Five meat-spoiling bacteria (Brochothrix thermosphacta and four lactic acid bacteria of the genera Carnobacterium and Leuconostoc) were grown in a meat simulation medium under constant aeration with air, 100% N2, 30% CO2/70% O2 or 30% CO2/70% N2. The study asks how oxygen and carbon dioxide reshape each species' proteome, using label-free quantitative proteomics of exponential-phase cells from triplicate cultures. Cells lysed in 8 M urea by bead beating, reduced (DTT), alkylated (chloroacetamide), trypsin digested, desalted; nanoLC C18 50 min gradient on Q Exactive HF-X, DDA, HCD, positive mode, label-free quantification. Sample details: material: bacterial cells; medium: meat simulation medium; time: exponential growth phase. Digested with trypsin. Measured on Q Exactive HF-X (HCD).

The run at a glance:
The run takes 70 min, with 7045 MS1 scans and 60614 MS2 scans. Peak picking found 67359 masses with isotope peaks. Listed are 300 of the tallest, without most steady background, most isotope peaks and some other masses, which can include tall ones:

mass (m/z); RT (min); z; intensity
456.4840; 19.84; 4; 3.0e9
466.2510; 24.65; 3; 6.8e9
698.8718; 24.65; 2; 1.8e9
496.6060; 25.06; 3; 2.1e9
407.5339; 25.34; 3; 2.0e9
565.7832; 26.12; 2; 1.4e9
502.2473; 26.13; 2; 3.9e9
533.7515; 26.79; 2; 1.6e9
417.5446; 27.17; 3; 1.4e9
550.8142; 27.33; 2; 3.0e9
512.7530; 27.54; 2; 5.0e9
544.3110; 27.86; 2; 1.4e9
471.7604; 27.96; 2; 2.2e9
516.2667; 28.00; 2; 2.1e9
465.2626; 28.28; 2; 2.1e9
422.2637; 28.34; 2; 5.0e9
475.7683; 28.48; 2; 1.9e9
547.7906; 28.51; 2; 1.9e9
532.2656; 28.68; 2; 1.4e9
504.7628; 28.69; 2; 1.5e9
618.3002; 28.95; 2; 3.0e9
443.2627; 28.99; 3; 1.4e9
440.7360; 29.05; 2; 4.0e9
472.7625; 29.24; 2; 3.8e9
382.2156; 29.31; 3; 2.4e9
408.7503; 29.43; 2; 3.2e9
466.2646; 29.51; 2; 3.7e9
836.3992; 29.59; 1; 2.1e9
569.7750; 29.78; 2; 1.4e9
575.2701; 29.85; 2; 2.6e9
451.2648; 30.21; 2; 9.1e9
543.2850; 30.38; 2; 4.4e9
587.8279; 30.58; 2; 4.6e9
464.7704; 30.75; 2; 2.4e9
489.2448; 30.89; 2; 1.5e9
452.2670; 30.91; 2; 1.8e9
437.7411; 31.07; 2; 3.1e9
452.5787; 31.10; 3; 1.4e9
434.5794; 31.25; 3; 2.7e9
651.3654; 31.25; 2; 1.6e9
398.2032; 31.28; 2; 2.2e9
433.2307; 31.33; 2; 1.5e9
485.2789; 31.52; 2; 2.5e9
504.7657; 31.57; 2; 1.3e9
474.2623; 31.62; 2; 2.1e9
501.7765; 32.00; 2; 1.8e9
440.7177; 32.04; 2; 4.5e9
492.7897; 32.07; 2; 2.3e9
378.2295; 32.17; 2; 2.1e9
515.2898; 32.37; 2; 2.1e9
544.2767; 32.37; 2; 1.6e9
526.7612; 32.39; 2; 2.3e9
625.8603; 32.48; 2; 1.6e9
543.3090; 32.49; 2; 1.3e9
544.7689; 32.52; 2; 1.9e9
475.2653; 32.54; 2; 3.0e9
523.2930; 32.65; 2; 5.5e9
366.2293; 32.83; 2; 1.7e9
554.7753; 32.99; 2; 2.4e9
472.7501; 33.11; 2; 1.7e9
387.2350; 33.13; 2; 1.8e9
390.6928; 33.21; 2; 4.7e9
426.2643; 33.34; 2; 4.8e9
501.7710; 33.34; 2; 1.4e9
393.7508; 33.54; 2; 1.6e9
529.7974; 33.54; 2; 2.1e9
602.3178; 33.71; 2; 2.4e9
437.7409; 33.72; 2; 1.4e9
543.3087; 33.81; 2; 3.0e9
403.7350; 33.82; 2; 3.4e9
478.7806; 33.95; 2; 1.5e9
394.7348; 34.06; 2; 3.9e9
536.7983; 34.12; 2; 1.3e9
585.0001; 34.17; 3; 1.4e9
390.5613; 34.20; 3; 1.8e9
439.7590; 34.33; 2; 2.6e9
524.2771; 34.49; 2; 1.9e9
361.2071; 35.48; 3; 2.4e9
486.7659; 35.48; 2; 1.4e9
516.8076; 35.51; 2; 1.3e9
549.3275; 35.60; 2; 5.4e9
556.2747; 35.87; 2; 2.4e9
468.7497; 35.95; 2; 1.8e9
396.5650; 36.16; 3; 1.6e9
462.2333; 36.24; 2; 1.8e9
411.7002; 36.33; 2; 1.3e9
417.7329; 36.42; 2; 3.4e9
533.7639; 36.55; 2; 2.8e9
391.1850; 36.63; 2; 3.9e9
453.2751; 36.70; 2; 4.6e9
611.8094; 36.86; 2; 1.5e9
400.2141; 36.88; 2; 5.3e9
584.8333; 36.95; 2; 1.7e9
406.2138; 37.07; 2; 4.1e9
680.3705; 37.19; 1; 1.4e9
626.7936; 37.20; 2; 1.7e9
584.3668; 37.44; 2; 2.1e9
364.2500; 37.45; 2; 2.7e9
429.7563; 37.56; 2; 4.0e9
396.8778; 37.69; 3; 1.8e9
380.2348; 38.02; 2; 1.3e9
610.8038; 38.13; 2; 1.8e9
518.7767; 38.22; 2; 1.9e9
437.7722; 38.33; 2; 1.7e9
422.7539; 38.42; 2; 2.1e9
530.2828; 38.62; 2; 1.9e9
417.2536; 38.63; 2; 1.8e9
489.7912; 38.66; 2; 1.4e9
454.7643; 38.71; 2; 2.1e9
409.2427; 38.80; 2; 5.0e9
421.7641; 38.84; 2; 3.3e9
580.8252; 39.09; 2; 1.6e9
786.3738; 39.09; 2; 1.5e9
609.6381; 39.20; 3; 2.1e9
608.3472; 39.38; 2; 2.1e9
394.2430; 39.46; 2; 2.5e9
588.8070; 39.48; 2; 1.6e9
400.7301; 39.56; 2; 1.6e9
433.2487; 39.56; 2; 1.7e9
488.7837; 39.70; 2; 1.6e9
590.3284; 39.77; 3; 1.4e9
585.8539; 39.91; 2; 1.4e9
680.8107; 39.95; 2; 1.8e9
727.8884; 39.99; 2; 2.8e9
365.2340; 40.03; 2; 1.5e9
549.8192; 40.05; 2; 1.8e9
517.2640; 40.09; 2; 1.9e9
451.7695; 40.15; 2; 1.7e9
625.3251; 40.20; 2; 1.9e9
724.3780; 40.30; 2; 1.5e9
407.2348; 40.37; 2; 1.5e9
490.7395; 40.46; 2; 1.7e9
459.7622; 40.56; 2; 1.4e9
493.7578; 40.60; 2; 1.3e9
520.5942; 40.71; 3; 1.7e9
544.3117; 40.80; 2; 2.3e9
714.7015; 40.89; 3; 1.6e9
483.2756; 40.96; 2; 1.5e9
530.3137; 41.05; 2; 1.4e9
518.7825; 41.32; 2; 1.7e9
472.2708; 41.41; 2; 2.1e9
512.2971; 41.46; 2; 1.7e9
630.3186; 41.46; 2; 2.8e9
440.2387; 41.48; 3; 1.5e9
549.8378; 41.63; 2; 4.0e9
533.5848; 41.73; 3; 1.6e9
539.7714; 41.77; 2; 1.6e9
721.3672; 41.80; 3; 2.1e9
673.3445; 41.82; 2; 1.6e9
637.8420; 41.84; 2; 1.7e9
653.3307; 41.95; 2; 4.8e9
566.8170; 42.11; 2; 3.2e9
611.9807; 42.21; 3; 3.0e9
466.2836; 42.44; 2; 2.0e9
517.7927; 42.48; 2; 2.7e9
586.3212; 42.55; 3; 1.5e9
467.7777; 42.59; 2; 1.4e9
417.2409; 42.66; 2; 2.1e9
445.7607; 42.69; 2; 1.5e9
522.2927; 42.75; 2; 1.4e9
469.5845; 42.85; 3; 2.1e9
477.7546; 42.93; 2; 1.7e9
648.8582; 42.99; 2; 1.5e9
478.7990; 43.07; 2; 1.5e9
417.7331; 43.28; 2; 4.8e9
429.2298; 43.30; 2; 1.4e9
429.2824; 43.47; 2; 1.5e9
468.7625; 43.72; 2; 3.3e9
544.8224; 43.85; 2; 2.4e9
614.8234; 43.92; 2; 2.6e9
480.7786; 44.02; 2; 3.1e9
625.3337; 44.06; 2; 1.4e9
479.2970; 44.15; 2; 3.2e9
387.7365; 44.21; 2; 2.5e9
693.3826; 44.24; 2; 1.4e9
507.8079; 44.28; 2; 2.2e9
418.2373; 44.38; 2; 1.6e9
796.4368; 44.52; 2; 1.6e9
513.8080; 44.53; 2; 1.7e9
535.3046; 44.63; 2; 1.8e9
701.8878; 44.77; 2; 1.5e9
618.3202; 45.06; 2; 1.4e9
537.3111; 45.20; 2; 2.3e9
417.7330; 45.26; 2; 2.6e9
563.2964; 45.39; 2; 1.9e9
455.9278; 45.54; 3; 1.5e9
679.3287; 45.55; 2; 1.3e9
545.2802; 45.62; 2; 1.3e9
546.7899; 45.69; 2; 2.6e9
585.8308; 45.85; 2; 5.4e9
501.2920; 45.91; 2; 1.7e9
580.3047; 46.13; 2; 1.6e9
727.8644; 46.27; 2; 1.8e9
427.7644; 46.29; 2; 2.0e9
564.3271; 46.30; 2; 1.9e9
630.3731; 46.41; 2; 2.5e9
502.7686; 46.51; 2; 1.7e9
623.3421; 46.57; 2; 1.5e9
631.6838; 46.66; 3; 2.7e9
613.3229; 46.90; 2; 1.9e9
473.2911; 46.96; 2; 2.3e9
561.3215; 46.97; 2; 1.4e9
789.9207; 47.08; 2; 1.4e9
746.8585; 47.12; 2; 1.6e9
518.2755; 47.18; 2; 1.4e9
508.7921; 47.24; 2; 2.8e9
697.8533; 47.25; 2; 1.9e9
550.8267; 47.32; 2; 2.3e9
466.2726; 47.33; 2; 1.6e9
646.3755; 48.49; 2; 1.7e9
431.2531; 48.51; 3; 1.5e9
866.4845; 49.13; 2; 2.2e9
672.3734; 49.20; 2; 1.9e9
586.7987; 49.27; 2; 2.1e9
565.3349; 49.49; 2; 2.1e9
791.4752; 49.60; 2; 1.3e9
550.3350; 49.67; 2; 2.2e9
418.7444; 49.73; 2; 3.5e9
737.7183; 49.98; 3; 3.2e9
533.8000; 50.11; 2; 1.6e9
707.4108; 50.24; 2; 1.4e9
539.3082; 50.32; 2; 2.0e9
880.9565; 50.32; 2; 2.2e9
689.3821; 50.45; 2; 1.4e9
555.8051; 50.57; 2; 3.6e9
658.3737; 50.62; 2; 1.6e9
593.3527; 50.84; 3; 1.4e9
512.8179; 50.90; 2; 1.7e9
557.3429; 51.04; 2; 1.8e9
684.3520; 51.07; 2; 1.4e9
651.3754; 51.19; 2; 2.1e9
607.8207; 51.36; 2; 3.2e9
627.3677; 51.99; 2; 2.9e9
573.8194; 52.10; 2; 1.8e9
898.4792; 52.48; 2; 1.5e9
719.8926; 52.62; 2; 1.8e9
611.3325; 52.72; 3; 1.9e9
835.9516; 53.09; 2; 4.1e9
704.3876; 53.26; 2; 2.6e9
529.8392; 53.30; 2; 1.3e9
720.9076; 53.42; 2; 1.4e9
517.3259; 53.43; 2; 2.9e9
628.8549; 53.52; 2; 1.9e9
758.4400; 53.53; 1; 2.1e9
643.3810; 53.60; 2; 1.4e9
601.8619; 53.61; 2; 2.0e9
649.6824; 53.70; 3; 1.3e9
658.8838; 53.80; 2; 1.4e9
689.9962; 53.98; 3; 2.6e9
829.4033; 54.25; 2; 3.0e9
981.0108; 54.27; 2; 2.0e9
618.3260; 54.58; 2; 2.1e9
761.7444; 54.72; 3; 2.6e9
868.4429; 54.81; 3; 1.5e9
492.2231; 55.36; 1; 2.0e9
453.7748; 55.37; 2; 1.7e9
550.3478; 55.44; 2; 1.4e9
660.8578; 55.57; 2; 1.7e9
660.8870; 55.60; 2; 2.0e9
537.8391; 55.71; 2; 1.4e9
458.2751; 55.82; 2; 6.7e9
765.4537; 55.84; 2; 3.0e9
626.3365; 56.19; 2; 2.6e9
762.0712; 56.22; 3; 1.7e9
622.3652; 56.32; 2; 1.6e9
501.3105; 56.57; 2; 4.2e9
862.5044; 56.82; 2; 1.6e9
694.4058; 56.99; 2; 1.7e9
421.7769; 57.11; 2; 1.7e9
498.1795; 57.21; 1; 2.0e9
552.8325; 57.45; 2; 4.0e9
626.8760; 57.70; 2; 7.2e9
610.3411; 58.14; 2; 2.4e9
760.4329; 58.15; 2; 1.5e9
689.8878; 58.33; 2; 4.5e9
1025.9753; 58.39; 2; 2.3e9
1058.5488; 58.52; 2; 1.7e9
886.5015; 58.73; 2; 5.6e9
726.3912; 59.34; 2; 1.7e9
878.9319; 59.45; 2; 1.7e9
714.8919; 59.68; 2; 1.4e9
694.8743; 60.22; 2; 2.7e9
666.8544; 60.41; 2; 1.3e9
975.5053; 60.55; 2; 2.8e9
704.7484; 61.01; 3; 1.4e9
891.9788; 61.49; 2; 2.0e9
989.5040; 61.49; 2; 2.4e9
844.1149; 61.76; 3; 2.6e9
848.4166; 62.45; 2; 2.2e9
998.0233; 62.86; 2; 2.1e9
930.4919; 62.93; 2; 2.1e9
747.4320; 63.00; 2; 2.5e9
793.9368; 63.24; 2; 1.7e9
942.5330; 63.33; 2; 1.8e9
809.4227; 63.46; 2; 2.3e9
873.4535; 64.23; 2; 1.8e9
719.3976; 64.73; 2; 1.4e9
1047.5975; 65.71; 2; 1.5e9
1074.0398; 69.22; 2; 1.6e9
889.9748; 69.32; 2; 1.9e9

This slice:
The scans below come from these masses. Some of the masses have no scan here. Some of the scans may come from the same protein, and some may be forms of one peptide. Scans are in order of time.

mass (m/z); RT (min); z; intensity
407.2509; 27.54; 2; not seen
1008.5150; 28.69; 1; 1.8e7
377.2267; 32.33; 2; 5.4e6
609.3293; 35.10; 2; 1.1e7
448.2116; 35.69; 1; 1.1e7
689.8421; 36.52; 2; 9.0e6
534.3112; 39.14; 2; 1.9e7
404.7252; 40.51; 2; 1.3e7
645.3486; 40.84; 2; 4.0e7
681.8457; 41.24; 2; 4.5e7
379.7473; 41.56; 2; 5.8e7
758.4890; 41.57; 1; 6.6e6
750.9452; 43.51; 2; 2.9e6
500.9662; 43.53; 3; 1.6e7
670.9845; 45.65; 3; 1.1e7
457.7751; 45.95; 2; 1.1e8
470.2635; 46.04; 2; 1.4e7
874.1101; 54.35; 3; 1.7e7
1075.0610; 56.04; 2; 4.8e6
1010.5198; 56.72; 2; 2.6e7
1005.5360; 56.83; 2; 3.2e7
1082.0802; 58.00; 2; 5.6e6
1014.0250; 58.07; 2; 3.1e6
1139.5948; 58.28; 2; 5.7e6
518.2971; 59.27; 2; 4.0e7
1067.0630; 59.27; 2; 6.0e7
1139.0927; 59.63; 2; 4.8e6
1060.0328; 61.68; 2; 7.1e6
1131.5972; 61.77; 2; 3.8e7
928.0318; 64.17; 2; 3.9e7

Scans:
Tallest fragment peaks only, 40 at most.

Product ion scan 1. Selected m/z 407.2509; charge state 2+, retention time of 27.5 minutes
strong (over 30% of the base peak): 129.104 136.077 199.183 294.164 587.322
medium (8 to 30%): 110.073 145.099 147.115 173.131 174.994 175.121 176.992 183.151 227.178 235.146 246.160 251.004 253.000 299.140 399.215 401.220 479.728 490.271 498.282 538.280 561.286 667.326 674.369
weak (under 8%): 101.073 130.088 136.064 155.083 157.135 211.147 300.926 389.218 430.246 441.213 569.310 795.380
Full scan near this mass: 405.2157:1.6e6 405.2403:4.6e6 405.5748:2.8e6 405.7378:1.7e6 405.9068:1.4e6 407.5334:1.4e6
Proposed peptide: ILPTNGAK
Confidence: 0.98
Could also be: -
From: UPF0210 protein C122C_1217 (C122C_1217, A0A9Q3XTA6)
Explained peaks:
| m/z | ion |
|---|---|
| 587.322 | y6 |
| 199.183 | a2 |
| 294.164 | y6++ |
| 129.104 | y1-H2O |
| 227.178 | b2 |
| 490.271 | y5 |
| 147.115 | y1 |
| 569.310 | y6-H2O |
| 441.213 | int(PTNGA) |
| 130.088 | y1-NH3 |
| 389.218 | y4 |

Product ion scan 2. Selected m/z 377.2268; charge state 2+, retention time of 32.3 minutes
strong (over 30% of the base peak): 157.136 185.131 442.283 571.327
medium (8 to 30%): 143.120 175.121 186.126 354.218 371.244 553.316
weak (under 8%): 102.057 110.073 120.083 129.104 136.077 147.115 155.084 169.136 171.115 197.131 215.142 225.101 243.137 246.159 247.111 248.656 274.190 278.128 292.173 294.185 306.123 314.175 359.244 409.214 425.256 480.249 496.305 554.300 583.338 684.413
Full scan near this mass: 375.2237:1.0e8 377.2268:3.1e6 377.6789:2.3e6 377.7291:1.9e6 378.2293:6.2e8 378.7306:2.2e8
Proposed peptide: GLSHLAR
Confidence: 0.75
Could also be: -
From: Histidinol-phosphate aminotransferase (hisC, A0A9Q3XU29), if the peptide is right
Explained peaks:
| m/z | ion |
|---|---|
| 175.121 | y1 |
| 143.120 | a2 |
| 583.338 | y5 |
| 292.173 | y5++ |
| 359.244 | y3 |
| 248.656 | y4++ |
| 110.073 | imm H |
| 496.305 | y4 |
| 171.115 | b2 |
| 246.159 | y2 |

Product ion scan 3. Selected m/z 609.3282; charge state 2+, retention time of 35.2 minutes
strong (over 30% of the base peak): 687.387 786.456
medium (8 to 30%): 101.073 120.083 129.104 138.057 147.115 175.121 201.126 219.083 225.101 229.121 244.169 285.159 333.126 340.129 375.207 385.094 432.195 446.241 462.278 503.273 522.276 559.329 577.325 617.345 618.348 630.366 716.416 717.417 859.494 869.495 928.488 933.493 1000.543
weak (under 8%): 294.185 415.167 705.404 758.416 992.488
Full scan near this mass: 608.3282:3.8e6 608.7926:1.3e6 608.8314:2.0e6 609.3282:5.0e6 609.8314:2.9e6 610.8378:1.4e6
Proposed peptide: VGQM[Oxidation]VGALAAER
Confidence: 0.99
Could also be: -
From: UPF0210 protein C122C_1217 (C122C_1217, A0A9Q3XTA6)
Explained peaks:
| m/z | ion |
|---|---|
| 687.387 | y7 |
| 786.456 | y8 |
| 285.159 | b3 |
| 432.195 | b4 |
| 933.493 | y9 |
| 129.104 | a2 |
| 522.276 | y10-H2O++ |
| 446.241 | y4 |
| 559.329 | y5 |
| 175.121 | y1 |
| 101.073 | imm Q |
| 577.325 | p-CH4SO++ |
| 869.495 | y9-CH4SO |
| 630.366 | y6 |
| 333.126 | int(GQM[Oxidation]) |
| 375.207 | y3 |
| 415.167 | b4-NH3 |

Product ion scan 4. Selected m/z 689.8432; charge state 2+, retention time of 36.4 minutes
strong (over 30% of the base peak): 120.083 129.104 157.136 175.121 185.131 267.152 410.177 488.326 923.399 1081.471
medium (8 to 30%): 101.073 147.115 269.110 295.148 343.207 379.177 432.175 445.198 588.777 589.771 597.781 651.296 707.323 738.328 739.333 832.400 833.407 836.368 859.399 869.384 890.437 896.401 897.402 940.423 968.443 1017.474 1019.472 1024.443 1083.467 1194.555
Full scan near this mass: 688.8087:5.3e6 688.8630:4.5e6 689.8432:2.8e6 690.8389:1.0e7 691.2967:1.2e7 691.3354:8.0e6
Proposed peptide: IALGTSEDNVGM[Oxidation]R
Confidence: 0.99
Could also be: -
From: Histidinol-phosphate aminotransferase (hisC, A0A9Q3XU29)
Explained peaks:
| m/z | ion |
|---|---|
| 185.131 | b2 |
| 1081.471 | y10 |
| 157.136 | a2 |
| 410.177 | y7-NH3++ |
| 923.399 | y8 |
| 175.121 | y1 |
| 1017.474 | y10-CH4SO |
| 379.177 | y3 |
| 588.777 | y11-H2O++ |
| 707.323 | y6 |
| 1024.443 | y9 |
| 859.399 | y8-CH4SO |
| 1194.555 | y11 |
| 836.368 | y7 |
| 597.781 | y11++ |

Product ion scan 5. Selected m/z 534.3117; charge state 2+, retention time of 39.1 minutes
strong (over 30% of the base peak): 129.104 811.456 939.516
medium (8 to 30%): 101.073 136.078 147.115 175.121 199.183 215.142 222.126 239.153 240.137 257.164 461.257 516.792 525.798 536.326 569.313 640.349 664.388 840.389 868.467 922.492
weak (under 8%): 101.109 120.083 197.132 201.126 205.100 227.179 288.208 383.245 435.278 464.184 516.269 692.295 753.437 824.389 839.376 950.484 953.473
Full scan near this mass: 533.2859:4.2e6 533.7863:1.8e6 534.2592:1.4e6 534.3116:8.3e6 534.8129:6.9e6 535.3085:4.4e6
Proposed peptide: KQFQTFLR
Confidence: 0.99
Could also be: -
From: Histidinol-phosphate aminotransferase (hisC, A0A9Q3XU29)
Explained peaks:
| m/z | ion |
|---|---|
| 811.456 | y6 |
| 939.516 | y7 |
| 175.121 | y1 |
| 664.388 | y5 |
| 525.798 | p-NH3++ |
| 240.137 | b2-NH3 |
| 239.153 | b2-H2O |
| 536.326 | y4 |
| 922.492 | y7-NH3 |
| 461.257 | y7-H2O++ |
| 101.073 | imm Q |
| 257.164 | b2 |
| 120.083 | imm F |
| 435.278 | y3 |
| 101.109 | a1 |
| 288.208 | y2 |

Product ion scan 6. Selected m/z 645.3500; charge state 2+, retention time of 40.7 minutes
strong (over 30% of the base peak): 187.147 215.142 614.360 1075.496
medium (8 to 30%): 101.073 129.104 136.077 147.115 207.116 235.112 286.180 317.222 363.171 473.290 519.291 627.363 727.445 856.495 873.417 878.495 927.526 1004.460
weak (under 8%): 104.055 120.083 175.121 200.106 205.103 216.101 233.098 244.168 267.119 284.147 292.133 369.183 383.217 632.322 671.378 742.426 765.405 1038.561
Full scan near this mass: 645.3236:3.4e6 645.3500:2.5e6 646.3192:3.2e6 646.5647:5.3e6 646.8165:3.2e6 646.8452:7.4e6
Proposed peptide: AYQAELPAEAVK
Confidence: 0.99
Could also be: -
From: Histidinol-phosphate aminotransferase (hisC, A0A9Q3XU29)
Explained peaks:
| m/z | ion |
|---|---|
| 614.360 | y6 |
| 207.116 | a2 |
| 101.073 | imm Q |
| 136.077 | imm Y |
| 927.526 | y9 |
| 519.291 | y10-H2O++ |
| 363.171 | b3 |
| 235.112 | b2 |
| 129.104 | y1-H2O |
| 856.495 | y8 |
| 727.445 | y7 |
| 147.115 | y1 |
| 317.222 | y3 |
| 1038.561 | y10-NH3 |
| 369.183 | int(PAEA) |

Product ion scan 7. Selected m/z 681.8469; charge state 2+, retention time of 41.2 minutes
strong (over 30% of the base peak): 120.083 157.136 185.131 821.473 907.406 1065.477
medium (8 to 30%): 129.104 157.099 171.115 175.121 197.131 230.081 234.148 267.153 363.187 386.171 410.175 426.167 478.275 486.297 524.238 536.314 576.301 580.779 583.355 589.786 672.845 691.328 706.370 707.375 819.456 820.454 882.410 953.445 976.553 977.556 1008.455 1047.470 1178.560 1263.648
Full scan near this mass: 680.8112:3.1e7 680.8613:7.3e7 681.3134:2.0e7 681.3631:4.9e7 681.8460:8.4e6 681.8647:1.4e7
Relative to scan 4, this peptide measures about 15.99 Da lighter. Shared peaks include scan 4's b2 and y1. Moved by the same mass: scan 4's y3 to 363.187, y6 to 691.328, y8 to 907.406, y9 to 1008.455, y10 to 1065.477.
Proposed peptide: IALGTSEDNVGMR
Confidence: 0.99
Could also be: -
From: Histidinol-phosphate aminotransferase (hisC, A0A9Q3XU29)
Explained peaks:
| m/z | ion |
|---|---|
| 185.131 | b2 |
| 1065.477 | y10 |
| 907.406 | y8 |
| 157.136 | a2 |
| 363.187 | y3 |
| 1178.560 | y11 |
| 1008.455 | y9 |
| 580.779 | y11-H2O++ |
| 129.104 | int(VG-CO) |
| 691.328 | y6 |
| 576.301 | y5 |
| 175.121 | y1 |
| 524.238 | y10-H2O++ |
| 386.171 | int(DNVG) |
| 171.115 | int(LG) |
| 589.786 | y11++ |
| 230.081 | int(DN) |
| 1047.470 | y10-H2O |
| 157.099 | int(VG) |
| 672.845 | p-H2O++ |

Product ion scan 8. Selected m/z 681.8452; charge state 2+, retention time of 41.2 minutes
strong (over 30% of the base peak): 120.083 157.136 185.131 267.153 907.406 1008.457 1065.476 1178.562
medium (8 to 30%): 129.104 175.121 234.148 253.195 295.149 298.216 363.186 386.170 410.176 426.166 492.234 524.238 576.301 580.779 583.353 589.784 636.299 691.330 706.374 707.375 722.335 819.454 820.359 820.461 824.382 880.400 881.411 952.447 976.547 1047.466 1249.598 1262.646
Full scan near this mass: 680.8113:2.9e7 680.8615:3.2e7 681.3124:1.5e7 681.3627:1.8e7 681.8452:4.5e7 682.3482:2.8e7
Same precursor as scan 7 and at about the same time. The peaks in common include scan 7's y3, y5, y6, y8, y9, y10, y11 and y11++.
Proposed peptide: IALGTSEDNVGMR
Confidence: 0.99
Could also be: -
From: Histidinol-phosphate aminotransferase (hisC, A0A9Q3XU29)
Explained peaks:
| m/z | ion |
|---|---|
| 1065.476 | y10 |
| 185.131 | b2 |
| 907.406 | y8 |
| 157.136 | a2 |
| 1178.562 | y11 |
| 1008.457 | y9 |
| 580.779 | y11-H2O++ |
| 363.186 | y3 |
| 691.330 | y6 |
| 576.301 | y5 |
| 524.238 | y10-H2O++ |
| 1047.466 | y10-H2O |
| 1249.598 | y12 |
| 589.784 | y11++ |
| 386.170 | int(DNVG) |
| 175.121 | y1 |
| 298.216 | b3 |

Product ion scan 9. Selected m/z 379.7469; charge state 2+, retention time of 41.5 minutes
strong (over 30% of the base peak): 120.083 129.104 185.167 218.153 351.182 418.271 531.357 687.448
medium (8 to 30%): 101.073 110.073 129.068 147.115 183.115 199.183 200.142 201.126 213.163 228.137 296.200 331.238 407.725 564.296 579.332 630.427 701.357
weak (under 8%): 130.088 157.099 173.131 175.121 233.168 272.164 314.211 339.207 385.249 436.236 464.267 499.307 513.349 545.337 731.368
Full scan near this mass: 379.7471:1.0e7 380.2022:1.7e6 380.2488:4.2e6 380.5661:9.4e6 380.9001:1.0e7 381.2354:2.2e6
Proposed peptide: AGVLSLAK
Confidence: 0.99
Could also be: -
From: UPF0210 protein C122C_1217 (C122C_1217, A0A9Q3XTA6)
Explained peaks:
| m/z | ion |
|---|---|
| 531.357 | y5 |
| 418.271 | y4 |
| 185.167 | int(VL-CO) |
| 687.448 | y7 |
| 129.104 | y1-H2O |
| 218.153 | y2 |
| 228.137 | b3 |
| 630.427 | y6 |
| 129.068 | b2 |
| 147.115 | y1 |
| 213.163 | int(VL) |
| 331.238 | y3 |
| 201.126 | y2-NH3 |
| 101.073 | a2 |
| 200.142 | a3 |
| 130.088 | y1-NH3 |
| 513.349 | y5-H2O |
| 314.211 | y3-NH3 |
| 385.249 | int(LSLA) |
| 157.099 | int(GV) |
| 272.164 | int(SLA) |

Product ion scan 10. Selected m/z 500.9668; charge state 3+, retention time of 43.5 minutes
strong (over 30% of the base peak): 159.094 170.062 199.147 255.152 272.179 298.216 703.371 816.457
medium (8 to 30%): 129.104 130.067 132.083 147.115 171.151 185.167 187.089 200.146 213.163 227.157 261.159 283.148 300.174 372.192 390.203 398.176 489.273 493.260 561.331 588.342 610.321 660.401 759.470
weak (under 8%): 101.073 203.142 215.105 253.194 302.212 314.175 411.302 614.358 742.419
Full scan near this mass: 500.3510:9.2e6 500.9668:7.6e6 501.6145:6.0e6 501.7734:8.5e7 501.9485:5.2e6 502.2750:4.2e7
Proposed peptide: VKGESIQVVAETIK
Confidence: 0.90
Could also be: -
From: UPF0210 protein C122C_1217 (C122C_1217, A0A9Q3XTA6)
Explained peaks:
| m/z | ion |
|---|---|
| 129.104 | y1-H2O |
| 660.401 | y6 |
| 561.331 | y5 |
| 759.470 | y7 |
| 147.115 | y1 |
| 101.073 | imm Q |
| 742.419 | b7 |
| 614.358 | b6 |
Probable second peptide in the scan: WIDVVENK/2 at m/z 501.77, with y2 261.159, b2 300.174, y3 390.203, y4 489.273, y5 588.342, y6 703.371, y7 816.457

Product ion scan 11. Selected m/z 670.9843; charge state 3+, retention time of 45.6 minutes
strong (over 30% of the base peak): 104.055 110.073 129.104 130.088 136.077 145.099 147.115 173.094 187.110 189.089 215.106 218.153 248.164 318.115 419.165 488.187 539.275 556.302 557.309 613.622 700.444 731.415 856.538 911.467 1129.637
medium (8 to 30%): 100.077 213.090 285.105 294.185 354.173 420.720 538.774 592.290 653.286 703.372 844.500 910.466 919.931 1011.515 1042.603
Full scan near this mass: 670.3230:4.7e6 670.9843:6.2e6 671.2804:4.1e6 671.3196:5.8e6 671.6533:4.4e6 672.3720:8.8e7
Proposed peptide: ATPDEM[Oxidation]LYYAHALDDAAK
Confidence: 0.90
Could also be: -
From: UPF0210 protein C122C_1217 (C122C_1217, A0A9Q3XTA6)
Explained peaks:
| m/z | ion |
|---|---|
| 613.622 | y16+++ |
| 147.115 | y1 |
| 129.104 | y1-H2O |
| 218.153 | y2 |
| 145.099 | y3++ |
| 173.094 | b2 |
| 110.073 | imm H |
| 104.055 | imm M |
| 130.088 | y1-NH3 |
| 136.077 | imm Y |
| 911.467 | y9 |
| 703.372 | y7 |
| 420.720 | y8++ |
| 919.931 | y16++ |

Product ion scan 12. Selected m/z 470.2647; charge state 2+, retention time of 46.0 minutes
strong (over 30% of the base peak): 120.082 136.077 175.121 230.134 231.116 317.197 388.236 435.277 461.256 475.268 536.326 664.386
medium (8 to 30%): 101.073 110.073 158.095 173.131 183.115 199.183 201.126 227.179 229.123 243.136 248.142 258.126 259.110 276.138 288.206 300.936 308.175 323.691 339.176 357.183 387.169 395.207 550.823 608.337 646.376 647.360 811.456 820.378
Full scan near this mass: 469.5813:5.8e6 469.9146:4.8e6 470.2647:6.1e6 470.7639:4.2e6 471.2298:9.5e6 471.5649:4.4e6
Against scan 5, this peptide measures about 128.09 Da lighter. The peaks in common include that scan's y1, y2, y3, y4, y5 and y6.
Proposed peptide: QFQTFLR
Confidence: 0.99
Could also be: -
From: Histidinol-phosphate aminotransferase (hisC, A0A9Q3XU29)
Explained peaks:
| m/z | ion |
|---|---|
| 461.256 | p-H2O++ |
| 175.121 | y1 |
| 536.326 | y4 |
| 120.082 | imm F |
| 664.386 | y5 |
| 435.277 | y3 |
| 647.360 | y5-NH3 |
| 288.206 | y2 |
| 101.073 | a1 |
| 258.126 | b2-H2O |
| 248.142 | a2 |
| 259.110 | b2-NH3 |
| 387.169 | b3-NH3 |
| 323.691 | y5-H2O++ |
| 811.456 | y6 |
| 158.095 | y1-NH3 |
| 646.376 | y5-H2O |
| 276.138 | b2 |
Probable second peptide in the scan: GIHSFYNLSAAAR/3 at m/z 469.58, with b3 308.175, y3 317.197, y4 388.236, b4 395.207, y5 475.268

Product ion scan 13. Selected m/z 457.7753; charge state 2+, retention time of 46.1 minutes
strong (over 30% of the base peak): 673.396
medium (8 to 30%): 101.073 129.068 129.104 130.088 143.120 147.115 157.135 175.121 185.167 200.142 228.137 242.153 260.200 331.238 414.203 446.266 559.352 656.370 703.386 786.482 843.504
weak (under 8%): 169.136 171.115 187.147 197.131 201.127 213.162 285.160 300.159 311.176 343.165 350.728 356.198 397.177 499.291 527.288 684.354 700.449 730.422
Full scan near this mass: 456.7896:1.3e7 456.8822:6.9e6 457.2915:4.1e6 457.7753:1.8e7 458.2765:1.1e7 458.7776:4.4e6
Proposed peptide: AGINLDAIK
Confidence: 0.99
Could also be: -
From: UPF0210 protein C122C_1217 (C122C_1217, A0A9Q3XTA6)
Explained peaks:
| m/z | ion |
|---|---|
| 673.396 | y6 |
| 143.120 | int(GI-CO) |
| 559.352 | y5 |
| 414.203 | int(NLDA) |
| 446.266 | y4 |
| 147.115 | y1 |
| 843.504 | y8 |
| 228.137 | int(IN) |
| 331.238 | y3 |
| 656.370 | y6-NH3 |
| 260.200 | y2 |
| 129.068 | b2 |
| 130.088 | y1-NH3 |
| 786.482 | y7 |
| 129.104 | y1-H2O |
| 242.153 | b3 |
| 200.142 | int(IN-CO) |
| 101.073 | a2 |
| 343.165 | int(NLD) |
| 171.115 | int(GI) |
| 300.159 | int(LDA) |
| 285.160 | int(GIN) |
| 356.198 | b4 |

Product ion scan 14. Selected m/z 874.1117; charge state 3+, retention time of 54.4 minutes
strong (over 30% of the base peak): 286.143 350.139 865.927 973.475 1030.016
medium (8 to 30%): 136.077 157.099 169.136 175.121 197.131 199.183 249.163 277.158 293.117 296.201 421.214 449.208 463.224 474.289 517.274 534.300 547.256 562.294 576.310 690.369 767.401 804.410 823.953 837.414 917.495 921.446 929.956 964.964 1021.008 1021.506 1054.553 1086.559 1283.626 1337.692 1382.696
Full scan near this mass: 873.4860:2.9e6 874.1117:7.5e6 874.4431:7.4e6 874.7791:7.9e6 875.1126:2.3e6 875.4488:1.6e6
Proposed peptide: VGEYLLSQGYQVNDHLNSEWIR
Confidence: 0.99
Could also be: -
From: Histidinol-phosphate aminotransferase (hisC, A0A9Q3XU29)
Explained peaks:
| m/z | ion |
|---|---|
| 973.475 | y16++ |
| 1030.016 | y17++ |
| 865.927 | y14++ |
| 286.143 | b3 |
| 350.139 | int(GEY) |
| 1086.559 | y18++ |
| 921.446 | y15-NH3++ |
| 463.224 | int(GEYL) |
| 136.077 | imm Y |
| 1283.626 | y10 |
| 157.099 | b2 |
| 449.208 | b4 |
| 562.294 | b5 |
| 175.121 | y1 |
| 964.964 | y16-NH3++ |
| 534.300 | a5 |
| 1054.553 | y8 |
| 1021.506 | y17-NH3++ |
| 804.410 | y6 |
| 917.495 | y7 |
| 421.214 | a4 |
| 277.158 | int(YL) |
| 929.956 | y15++ |
| 474.289 | y3 |
| 293.117 | int(EY) |
| 1382.696 | y11 |
| 837.414 | y13++ |
| 249.163 | int(YL-CO) |
| 1021.008 | y17-H2O++ |
| 1337.692 | b12 |
| 690.369 | y5 |

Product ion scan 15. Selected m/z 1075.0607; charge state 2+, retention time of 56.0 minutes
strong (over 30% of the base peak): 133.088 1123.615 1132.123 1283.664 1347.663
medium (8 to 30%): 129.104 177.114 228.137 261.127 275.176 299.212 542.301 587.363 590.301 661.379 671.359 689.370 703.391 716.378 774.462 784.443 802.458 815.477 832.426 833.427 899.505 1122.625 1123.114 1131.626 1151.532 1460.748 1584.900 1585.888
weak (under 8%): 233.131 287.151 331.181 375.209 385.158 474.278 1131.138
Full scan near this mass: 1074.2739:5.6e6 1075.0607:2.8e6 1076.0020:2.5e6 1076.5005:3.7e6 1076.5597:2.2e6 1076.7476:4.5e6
Proposed peptide: VGGLSGAFIPVSEDAGM[Oxidation]IDAVK
Confidence: 0.60
Could also be: -
From: UPF0210 protein C122C_1217 (C122C_1217, A0A9Q3XTA6), if the peptide is right
Explained peaks:
| m/z | ion |
|---|---|
| 1347.663 | y13 |
| 1283.664 | y13-CH4SO |
| 689.370 | b8 |
| 802.458 | b9 |
| 671.359 | b8-H2O |
| 129.104 | a2 |
| 1460.748 | y14 |
| 661.379 | a8 |
| 784.443 | b9-H2O |
| 1151.532 | y11 |
| 228.137 | int(GGL) |
| 542.301 | b7 |
| 774.462 | a9 |
| 299.212 | y3-H2O |
| 899.505 | b10 |

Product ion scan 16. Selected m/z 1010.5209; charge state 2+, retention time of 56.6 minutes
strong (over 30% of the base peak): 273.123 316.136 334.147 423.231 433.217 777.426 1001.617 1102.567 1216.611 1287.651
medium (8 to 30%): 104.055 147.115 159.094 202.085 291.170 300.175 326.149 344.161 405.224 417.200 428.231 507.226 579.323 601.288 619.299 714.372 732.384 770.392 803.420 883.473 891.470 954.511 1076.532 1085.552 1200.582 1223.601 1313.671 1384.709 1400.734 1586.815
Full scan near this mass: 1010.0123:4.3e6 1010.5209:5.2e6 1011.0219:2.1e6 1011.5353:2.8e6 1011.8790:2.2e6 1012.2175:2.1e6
Proposed peptide: TTMVWLANPNNPTGVFEK with an M+1 precursor
Confidence: 0.99
Could also be: -
From: Histidinol-phosphate aminotransferase (hisC, A0A9Q3XU29)
Explained peaks:
| m/z | ion |
|---|---|
| 1102.567 | y10 |
| 1287.651 | y12 |
| 777.426 | y7 |
| 316.136 | b3-H2O |
| 1216.611 | y11 |
| 423.231 | y3 |
| 334.147 | b3 |
| 433.217 | b4 |
| 1400.734 | y13 |
| 619.299 | b5 |
| 1586.815 | y14 |
| 147.115 | y1 |
| 405.224 | a4 |
| 104.055 | imm M |
| 732.384 | b6 |
| 159.094 | imm W |
| 714.372 | b6-H2O |
| 891.470 | y8 |
| 579.323 | y5 |
| 326.149 | int(NPN) |
| 300.175 | int(WL) |
| 417.200 | int(MVW) |
| 803.420 | b7 |
| 601.288 | b5-H2O |

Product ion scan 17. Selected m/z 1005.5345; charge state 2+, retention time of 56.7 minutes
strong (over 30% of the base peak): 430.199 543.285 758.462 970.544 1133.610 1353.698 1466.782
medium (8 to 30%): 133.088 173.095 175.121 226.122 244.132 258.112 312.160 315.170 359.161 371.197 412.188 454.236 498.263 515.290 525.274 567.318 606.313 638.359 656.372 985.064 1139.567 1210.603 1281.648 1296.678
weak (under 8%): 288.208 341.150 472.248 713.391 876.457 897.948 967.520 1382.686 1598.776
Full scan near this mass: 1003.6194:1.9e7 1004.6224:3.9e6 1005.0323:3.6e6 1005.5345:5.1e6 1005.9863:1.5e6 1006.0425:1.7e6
Proposed peptide: ATAADILGYYPDGQATILR with an M+1 precursor
Confidence: 0.99
Could also be: -
From: Histidinol-phosphate aminotransferase (hisC, A0A9Q3XU29)
Explained peaks:
| m/z | ion |
|---|---|
| 970.544 | y9 |
| 1353.698 | y12 |
| 1133.610 | y10 |
| 1466.782 | y13 |
| 758.462 | y7 |
| 430.199 | b5 |
| 543.285 | b6 |
| 1296.678 | y11 |
| 525.274 | b6-H2O |
| 412.188 | b5-H2O |
| 226.122 | b3-H2O |
| 258.112 | int(AAD) |
| 175.121 | y1 |
| 359.161 | int(TAAD) |
| 515.290 | a6 |
| 371.197 | int(AADI) |
| 638.359 | b7-H2O |
| 656.372 | b7 |
| 244.132 | b3 |
| 173.095 | b2 |
| 315.170 | b4 |
| 713.391 | b8 |
| 876.457 | b9 |
| 288.208 | y2 |

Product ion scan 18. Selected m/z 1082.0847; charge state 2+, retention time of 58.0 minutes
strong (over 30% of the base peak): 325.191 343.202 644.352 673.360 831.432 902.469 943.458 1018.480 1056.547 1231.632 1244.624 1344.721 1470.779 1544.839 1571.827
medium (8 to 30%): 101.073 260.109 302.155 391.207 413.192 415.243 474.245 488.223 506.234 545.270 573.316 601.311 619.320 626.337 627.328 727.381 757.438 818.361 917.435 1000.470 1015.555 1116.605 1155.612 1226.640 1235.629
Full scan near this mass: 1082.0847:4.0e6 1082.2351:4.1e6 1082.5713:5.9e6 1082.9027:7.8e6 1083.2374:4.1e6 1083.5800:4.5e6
Proposed peptide: TVTM[Oxidation]GISLLDTIAGTPQETAK
Confidence: 0.90
Could also be: -
From: UPF0210 protein C122C_1217 (C122C_1217, A0A9Q3XTA6)
Explained peaks:
| m/z | ion |
|---|---|
| 673.360 | y6 |
| 902.469 | y9 |
| 831.432 | y8 |
| 1231.632 | y12 |
| 1544.839 | y15 |
| 1344.721 | y13 |
| 601.311 | b6-H2O |
| 1116.605 | y11 |
| 101.073 | imm Q |
| 488.223 | b5-H2O |
| 1015.555 | y10 |
| 506.234 | b5 |
| 619.320 | b6 |
Probable second peptide in the scan: LTQMVAIPTTSGTGSEVTPFAVITDDQTHVK/3 at m/z 1082.23, with b3 343.202, b4 474.245, b5 573.316, b6 644.352, y6 727.381, b7 757.438, y8 943.458, y9 1056.547, y10 1155.612, y13 1470.779, y14 1571.827

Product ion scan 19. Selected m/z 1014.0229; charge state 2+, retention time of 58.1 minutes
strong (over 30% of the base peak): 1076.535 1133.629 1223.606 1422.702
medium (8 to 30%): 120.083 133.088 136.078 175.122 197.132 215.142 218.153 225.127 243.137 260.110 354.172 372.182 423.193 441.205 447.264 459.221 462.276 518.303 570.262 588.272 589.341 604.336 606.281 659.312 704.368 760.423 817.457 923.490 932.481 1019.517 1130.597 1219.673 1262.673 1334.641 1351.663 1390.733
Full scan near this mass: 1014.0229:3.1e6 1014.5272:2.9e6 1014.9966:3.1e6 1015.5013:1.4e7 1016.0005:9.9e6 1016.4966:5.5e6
Proposed peptide: VGYGIM[Oxidation]QEPLYGVMQAVR
Confidence: 0.90
Could also be: -
From: Histidinol-phosphate aminotransferase (hisC, A0A9Q3XU29)
Explained peaks:
| m/z | ion |
|---|---|
| 1133.629 | y10 |
| 760.423 | y7 |
| 1262.673 | y11 |
| 1390.733 | y12 |
| 923.490 | y8 |
| 175.122 | y1 |
| 136.078 | imm Y |
| 604.336 | y5 |
Probable second peptide in the scan: ELESFAQFGSDLDAATQAK/2 at m/z 1014.50, with y2 218.153, b2 243.137, b3 372.182, y4 447.264, y5 518.303, y6 589.341, b5 606.281, y7 704.368, y8 817.457, y9 932.481, y10 1019.517, y11 1076.535, y12 1223.606, y13 1351.663, y14 1422.702

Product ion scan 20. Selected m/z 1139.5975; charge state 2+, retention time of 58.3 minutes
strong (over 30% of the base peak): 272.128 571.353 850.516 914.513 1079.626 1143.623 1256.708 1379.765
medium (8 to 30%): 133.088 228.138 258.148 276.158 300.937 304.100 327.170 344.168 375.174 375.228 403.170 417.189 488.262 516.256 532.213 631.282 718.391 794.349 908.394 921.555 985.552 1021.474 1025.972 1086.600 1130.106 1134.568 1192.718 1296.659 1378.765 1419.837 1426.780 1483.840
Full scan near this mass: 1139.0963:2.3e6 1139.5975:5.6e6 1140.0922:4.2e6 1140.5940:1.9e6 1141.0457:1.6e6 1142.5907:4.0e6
Proposed peptide: VGDMIDYGGLLGTAPVM[Oxidation]PVVEK with an M+1 precursor
Confidence: 0.99
Could also be: -
From: UPF0210 protein C122C_1217 (C122C_1217, A0A9Q3XTA6)
Explained peaks:
| m/z | ion |
|---|---|
| 571.353 | y5 |
| 914.513 | y8 |
| 1143.623 | y11 |
| 1256.708 | y12 |
| 1079.626 | y11-CH4SO |
| 850.516 | y8-CH4SO |
| 272.128 | b3 |
| 985.552 | y9 |
| 1483.840 | y15 |
| 718.391 | y6 |
| 631.282 | b6 |
| 375.228 | y3 |
| 327.170 | int(GTAP) |
| 1021.474 | b10 |
| 403.170 | b4 |
| 488.262 | a5 |
| 1086.600 | y10 |
| 516.256 | b5 |
| 417.189 | int(GDMI) |
| 908.394 | b9 |
| 276.158 | y2 |
| 344.168 | int(PVM[Oxidation]) |
| 921.555 | y9-CH4SO |
| 1419.837 | y15-CH4SO |
| 794.349 | b7 |
| 258.148 | y2-H2O |
| 228.138 | int(GGL) |
| 304.100 | int(GDM) |
| 1134.568 | b11 |
| 375.174 | a4 |

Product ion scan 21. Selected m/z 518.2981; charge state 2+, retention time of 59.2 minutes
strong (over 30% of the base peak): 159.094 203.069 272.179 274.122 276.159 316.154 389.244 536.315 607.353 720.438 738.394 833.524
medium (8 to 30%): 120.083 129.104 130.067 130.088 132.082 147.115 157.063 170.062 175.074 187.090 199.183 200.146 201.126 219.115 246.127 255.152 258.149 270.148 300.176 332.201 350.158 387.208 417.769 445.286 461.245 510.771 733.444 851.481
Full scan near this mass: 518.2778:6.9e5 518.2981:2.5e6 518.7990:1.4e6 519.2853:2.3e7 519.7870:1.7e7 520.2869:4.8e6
Proposed peptide: SDILAFLEK
Confidence: 0.99
Could also be: -
From: Histidinol-phosphate aminotransferase (hisC, A0A9Q3XU29)
Explained peaks:
| m/z | ion |
|---|---|
| 720.438 | y6 |
| 607.353 | y5 |
| 203.069 | b2 |
| 536.315 | y4 |
| 316.154 | b3 |
| 833.524 | y7 |
| 276.159 | y2 |
| 389.244 | y3 |
| 332.201 | int(LAF) |
| 175.074 | a2 |
| 258.149 | y2-H2O |
| 147.115 | y1 |
| 129.104 | y1-H2O |
| 120.083 | imm F |
| 461.245 | int(AFLE) |
| 130.088 | y1-NH3 |
| 219.115 | int(AF) |
| 445.286 | int(ILAF) |

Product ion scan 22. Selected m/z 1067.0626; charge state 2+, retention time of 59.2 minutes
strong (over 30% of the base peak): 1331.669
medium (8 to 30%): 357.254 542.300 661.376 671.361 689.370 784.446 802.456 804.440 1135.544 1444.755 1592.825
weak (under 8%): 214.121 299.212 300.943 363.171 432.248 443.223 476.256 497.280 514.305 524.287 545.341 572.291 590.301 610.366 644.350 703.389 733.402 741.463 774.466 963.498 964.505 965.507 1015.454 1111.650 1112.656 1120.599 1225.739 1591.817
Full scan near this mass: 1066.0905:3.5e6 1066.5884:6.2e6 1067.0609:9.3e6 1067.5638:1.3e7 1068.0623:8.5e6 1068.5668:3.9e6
Proposed peptide: VGGLSGAFIPVSEDAGMIDAVK
Confidence: 0.90
Could also be: -
From: UPF0210 protein C122C_1217 (C122C_1217, A0A9Q3XTA6)
Explained peaks:
| m/z | ion |
|---|---|
| 1331.669 | y13 |
| 689.370 | b8 |
| 671.361 | b8-H2O |
| 802.456 | b9 |
| 1444.755 | y14 |
| 661.376 | a8 |
| 804.440 | y8 |
| 1135.544 | y11 |
| 1592.825 | y15 iso1 |
| 784.446 | b9-H2O |
| 542.300 | b7 |
| 1591.817 | y15 |
| 299.212 | y3-H2O |
| 514.305 | a7 |
| 363.171 | int(SGAF) |
| 774.466 | a9 |
| 524.287 | b7-H2O |
| 214.121 | b3 |
| 432.248 | y4 |
| 545.341 | y5 |
| 733.402 | y7 |

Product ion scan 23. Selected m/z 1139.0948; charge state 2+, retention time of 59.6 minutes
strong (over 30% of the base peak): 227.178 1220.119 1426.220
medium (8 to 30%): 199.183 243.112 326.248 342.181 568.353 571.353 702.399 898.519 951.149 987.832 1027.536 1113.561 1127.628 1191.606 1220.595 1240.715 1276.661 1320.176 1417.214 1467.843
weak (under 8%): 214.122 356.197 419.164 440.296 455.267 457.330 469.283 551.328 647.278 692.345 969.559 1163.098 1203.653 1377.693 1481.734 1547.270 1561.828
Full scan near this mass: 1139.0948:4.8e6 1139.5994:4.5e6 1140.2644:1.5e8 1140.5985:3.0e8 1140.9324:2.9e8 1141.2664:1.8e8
Proposed peptide: VGDM[Oxidation]IDYGGLLGTAPVMPVVEK
Confidence: 0.90
Could also be: -
From: UPF0210 protein C122C_1217 (C122C_1217, A0A9Q3XTA6)
Explained peaks:
| m/z | ion |
|---|---|
| 571.353 | y5 |
| 898.519 | y8 |
| 1127.628 | y11 |
| 1240.715 | y12 |
| 1467.843 | y15 |
| 702.399 | y6 |
| 969.559 | y9 |
| 647.278 | b6 |
| 419.164 | b4 |

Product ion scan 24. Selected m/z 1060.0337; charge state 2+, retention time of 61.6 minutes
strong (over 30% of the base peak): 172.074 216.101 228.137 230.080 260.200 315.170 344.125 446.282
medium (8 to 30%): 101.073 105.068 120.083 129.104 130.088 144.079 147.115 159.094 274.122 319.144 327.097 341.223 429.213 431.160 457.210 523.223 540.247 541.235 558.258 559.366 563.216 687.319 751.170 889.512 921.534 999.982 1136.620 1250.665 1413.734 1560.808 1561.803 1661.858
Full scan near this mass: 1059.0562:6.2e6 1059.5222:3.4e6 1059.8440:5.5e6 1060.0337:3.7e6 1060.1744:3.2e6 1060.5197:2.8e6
Proposed peptide: DNNLTFYNSQTNFLWIK with an M+1 precursor
Confidence: 0.90
Could also be: -
From: Histidinol-phosphate aminotransferase (hisC, A0A9Q3XU29)
Explained peaks:
| m/z | ion |
|---|---|
| 216.101 | int(SQ) |
| 344.125 | b3 |
| 230.080 | b2 |
| 446.282 | y3 |
| 228.137 | int(NL) |
| 260.200 | y2 |
| 129.104 | y1-H2O |
| 147.115 | y1 |
| 1413.734 | y11 |
| 1250.665 | y10 |
| 457.210 | b4 |
| 120.083 | imm F |
| 159.094 | imm W |
| 1561.803 | y12 iso1 |
| 559.366 | y4 |
| 1661.858 | y13 |
| 1560.808 | y12 |
| 558.258 | b5 |
| 1136.620 | y9 |
| 327.097 | b3-NH3 |
| 130.088 | y1-NH3 |
| 541.235 | b5-NH3 |
| 687.319 | b6-H2O |
| 921.534 | y7 |
| 101.073 | imm Q |
| 540.247 | b5-H2O |
| 429.213 | a4 |

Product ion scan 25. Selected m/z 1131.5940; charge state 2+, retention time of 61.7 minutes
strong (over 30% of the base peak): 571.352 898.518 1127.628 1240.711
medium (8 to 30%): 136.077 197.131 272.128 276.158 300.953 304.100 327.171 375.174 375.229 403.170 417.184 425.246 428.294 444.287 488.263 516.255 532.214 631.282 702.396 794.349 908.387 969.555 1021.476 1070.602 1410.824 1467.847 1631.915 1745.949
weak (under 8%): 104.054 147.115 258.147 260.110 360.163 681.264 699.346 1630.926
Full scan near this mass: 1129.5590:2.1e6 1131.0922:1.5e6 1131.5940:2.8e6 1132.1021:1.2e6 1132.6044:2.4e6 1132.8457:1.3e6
Proposed peptide: VGDMIDYGGLLGTAPVMPVVEK with an M+1 precursor
Confidence: 0.99
Could also be: -
From: UPF0210 protein C122C_1217 (C122C_1217, A0A9Q3XTA6)
Explained peaks:
| m/z | ion |
|---|---|
| 571.352 | y5 |
| 898.518 | y8 |
| 1127.628 | y11 |
| 1240.711 | y12 |
| 702.396 | y6 |
| 969.555 | y9 |
| 272.128 | b3 |
| 1467.847 | y15 |
| 375.229 | y3 |
| 327.171 | int(GTAP) |
| 403.170 | b4 |
| 631.282 | b6 |
| 1021.476 | b10 |
| 1070.602 | y10 |
| 488.263 | a5 |
| 417.184 | int(GDMI) |
| 304.100 | int(GDM) |
| 516.255 | b5 |
| 425.246 | int(PVVE) |
| 197.131 | int(PV) |
| 1410.824 | y14 |
| 794.349 | b7 |
| 276.158 | y2 |
| 908.387 | b9 |
| 1745.949 | y17 |
| 375.174 | a4 |
| 136.077 | imm Y |
| 147.115 | y1 |
| 104.054 | imm M |
| 1630.926 | y16 |
| 360.163 | int(DMI) |
| 258.147 | y2-H2O |

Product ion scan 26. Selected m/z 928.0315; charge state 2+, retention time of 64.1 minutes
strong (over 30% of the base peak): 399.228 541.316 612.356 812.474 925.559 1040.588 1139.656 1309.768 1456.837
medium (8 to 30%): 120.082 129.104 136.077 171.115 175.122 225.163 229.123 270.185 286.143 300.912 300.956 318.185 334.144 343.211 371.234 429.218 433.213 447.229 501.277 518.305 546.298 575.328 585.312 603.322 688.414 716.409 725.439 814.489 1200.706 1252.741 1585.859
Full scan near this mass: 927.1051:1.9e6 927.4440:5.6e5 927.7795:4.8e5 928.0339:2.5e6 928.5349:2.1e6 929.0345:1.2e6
Proposed peptide: LGVEFGIVDLSLAPTPAR
Confidence: 0.99
Could also be: -
From: UPF0210 protein C122C_1217 (C122C_1217, A0A9Q3XTA6)
Explained peaks:
| m/z | ion |
|---|---|
| 1139.656 | y11 |
| 541.316 | y5 |
| 1309.768 | y13 |
| 1040.588 | y10 |
| 612.356 | y6 |
| 812.474 | y8 |
| 925.559 | y9 |
| 1456.837 | y14 |
| 399.228 | b4 |
| 270.185 | b3 |
| 603.322 | b6 |
| 1252.741 | y12 |
| 725.439 | y7 |
| 343.211 | y3 |
| 286.143 | int(GVE) |
| 716.409 | b7 |
| 688.414 | a7 |
| 447.229 | int(EFGI) |
| 518.305 | a5 |
| 371.234 | a4 |
| 229.123 | int(VE) |
| 171.115 | b2 |
| 120.082 | imm F |
| 546.298 | b5 |
| 575.328 | a6 |
| 433.213 | int(GVEF) |
| 175.122 | y1 |
| 334.144 | int(EFG) |
| 585.312 | b6-H2O |
| 318.185 | int(FGI) |

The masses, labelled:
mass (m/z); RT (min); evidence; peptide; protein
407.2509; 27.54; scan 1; ILPTNGAK; UPF0210 protein C122C_1217 (A0A9Q3XTA6)
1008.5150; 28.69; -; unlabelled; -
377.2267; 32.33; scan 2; GLSHLAR (uncertain); hisC, if the peptide is right
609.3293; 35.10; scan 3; VGQM[Oxidation]VGALAAER; UPF0210 protein C122C_1217 (A0A9Q3XTA6)
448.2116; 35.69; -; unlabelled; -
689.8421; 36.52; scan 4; IALGTSEDNVGM[Oxidation]R; hisC
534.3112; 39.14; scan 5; KQFQTFLR; hisC
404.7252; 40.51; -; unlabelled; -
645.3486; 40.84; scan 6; AYQAELPAEAVK; hisC
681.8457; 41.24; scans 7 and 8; IALGTSEDNVGMR; hisC
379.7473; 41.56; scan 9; AGVLSLAK; UPF0210 protein C122C_1217 (A0A9Q3XTA6)
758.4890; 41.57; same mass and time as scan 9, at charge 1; AGVLSLAK; UPF0210 protein C122C_1217 (A0A9Q3XTA6)
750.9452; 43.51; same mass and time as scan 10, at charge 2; VKGESIQVVAETIK; UPF0210 protein C122C_1217 (A0A9Q3XTA6)
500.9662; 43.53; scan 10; VKGESIQVVAETIK; UPF0210 protein C122C_1217 (A0A9Q3XTA6)
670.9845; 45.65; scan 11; ATPDEM[Oxidation]LYYAHALDDAAK; UPF0210 protein C122C_1217 (A0A9Q3XTA6)
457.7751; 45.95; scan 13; AGINLDAIK; UPF0210 protein C122C_1217 (A0A9Q3XTA6)
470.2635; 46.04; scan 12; QFQTFLR; hisC
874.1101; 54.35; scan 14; VGEYLLSQGYQVNDHLNSEWIR; hisC
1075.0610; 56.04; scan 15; VGGLSGAFIPVSEDAGM[Oxidation]IDAVK (uncertain); UPF0210 protein C122C_1217 (A0A9Q3XTA6), if the peptide is right
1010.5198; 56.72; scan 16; TTMVWLANPNNPTGVFEK with an M+1 precursor; hisC
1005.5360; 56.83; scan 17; ATAADILGYYPDGQATILR with an M+1 precursor; hisC
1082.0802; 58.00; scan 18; TVTM[Oxidation]GISLLDTIAGTPQETAK; UPF0210 protein C122C_1217 (A0A9Q3XTA6)
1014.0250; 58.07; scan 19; VGYGIM[Oxidation]QEPLYGVMQAVR; hisC
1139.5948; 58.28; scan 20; VGDMIDYGGLLGTAPVM[Oxidation]PVVEK with an M+1 precursor; UPF0210 protein C122C_1217 (A0A9Q3XTA6)
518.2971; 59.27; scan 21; SDILAFLEK; hisC
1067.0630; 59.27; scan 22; VGGLSGAFIPVSEDAGMIDAVK; UPF0210 protein C122C_1217 (A0A9Q3XTA6)
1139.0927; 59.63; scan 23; VGDM[Oxidation]IDYGGLLGTAPVMPVVEK; UPF0210 protein C122C_1217 (A0A9Q3XTA6)
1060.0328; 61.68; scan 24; DNNLTFYNSQTNFLWIK with an M+1 precursor; hisC
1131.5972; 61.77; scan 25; VGDMIDYGGLLGTAPVMPVVEK with an M+1 precursor; UPF0210 protein C122C_1217 (A0A9Q3XTA6)
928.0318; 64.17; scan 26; LGVEFGIVDLSLAPTPAR; UPF0210 protein C122C_1217 (A0A9Q3XTA6)

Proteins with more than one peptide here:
- Scans 1, 3, 9, 10, 11, 13, 18, 20, 22, 23, 25 and 26: 10 peptides of UPF0210 protein C122C_1217 (C122C_1217, A0A9Q3XTA6). These scans cover residues 22-42, 87-104, 154-162, 226-239, 248-277, 320-349 and 397-426 of its 447 residues. Scan 15 may belong here too.
- Scans 4, 5, 6, 7, 8, 12, 14, 16, 17, 19, 21 and 24: 10 peptides of Histidinol-phosphate aminotransferase (hisC, A0A9Q3XU29). These scans cover residues 10-21, 51-69, 153-170, 172-180, 231-248, 283-307 and 314-348 of its 356 residues. Scan 2 may belong here too.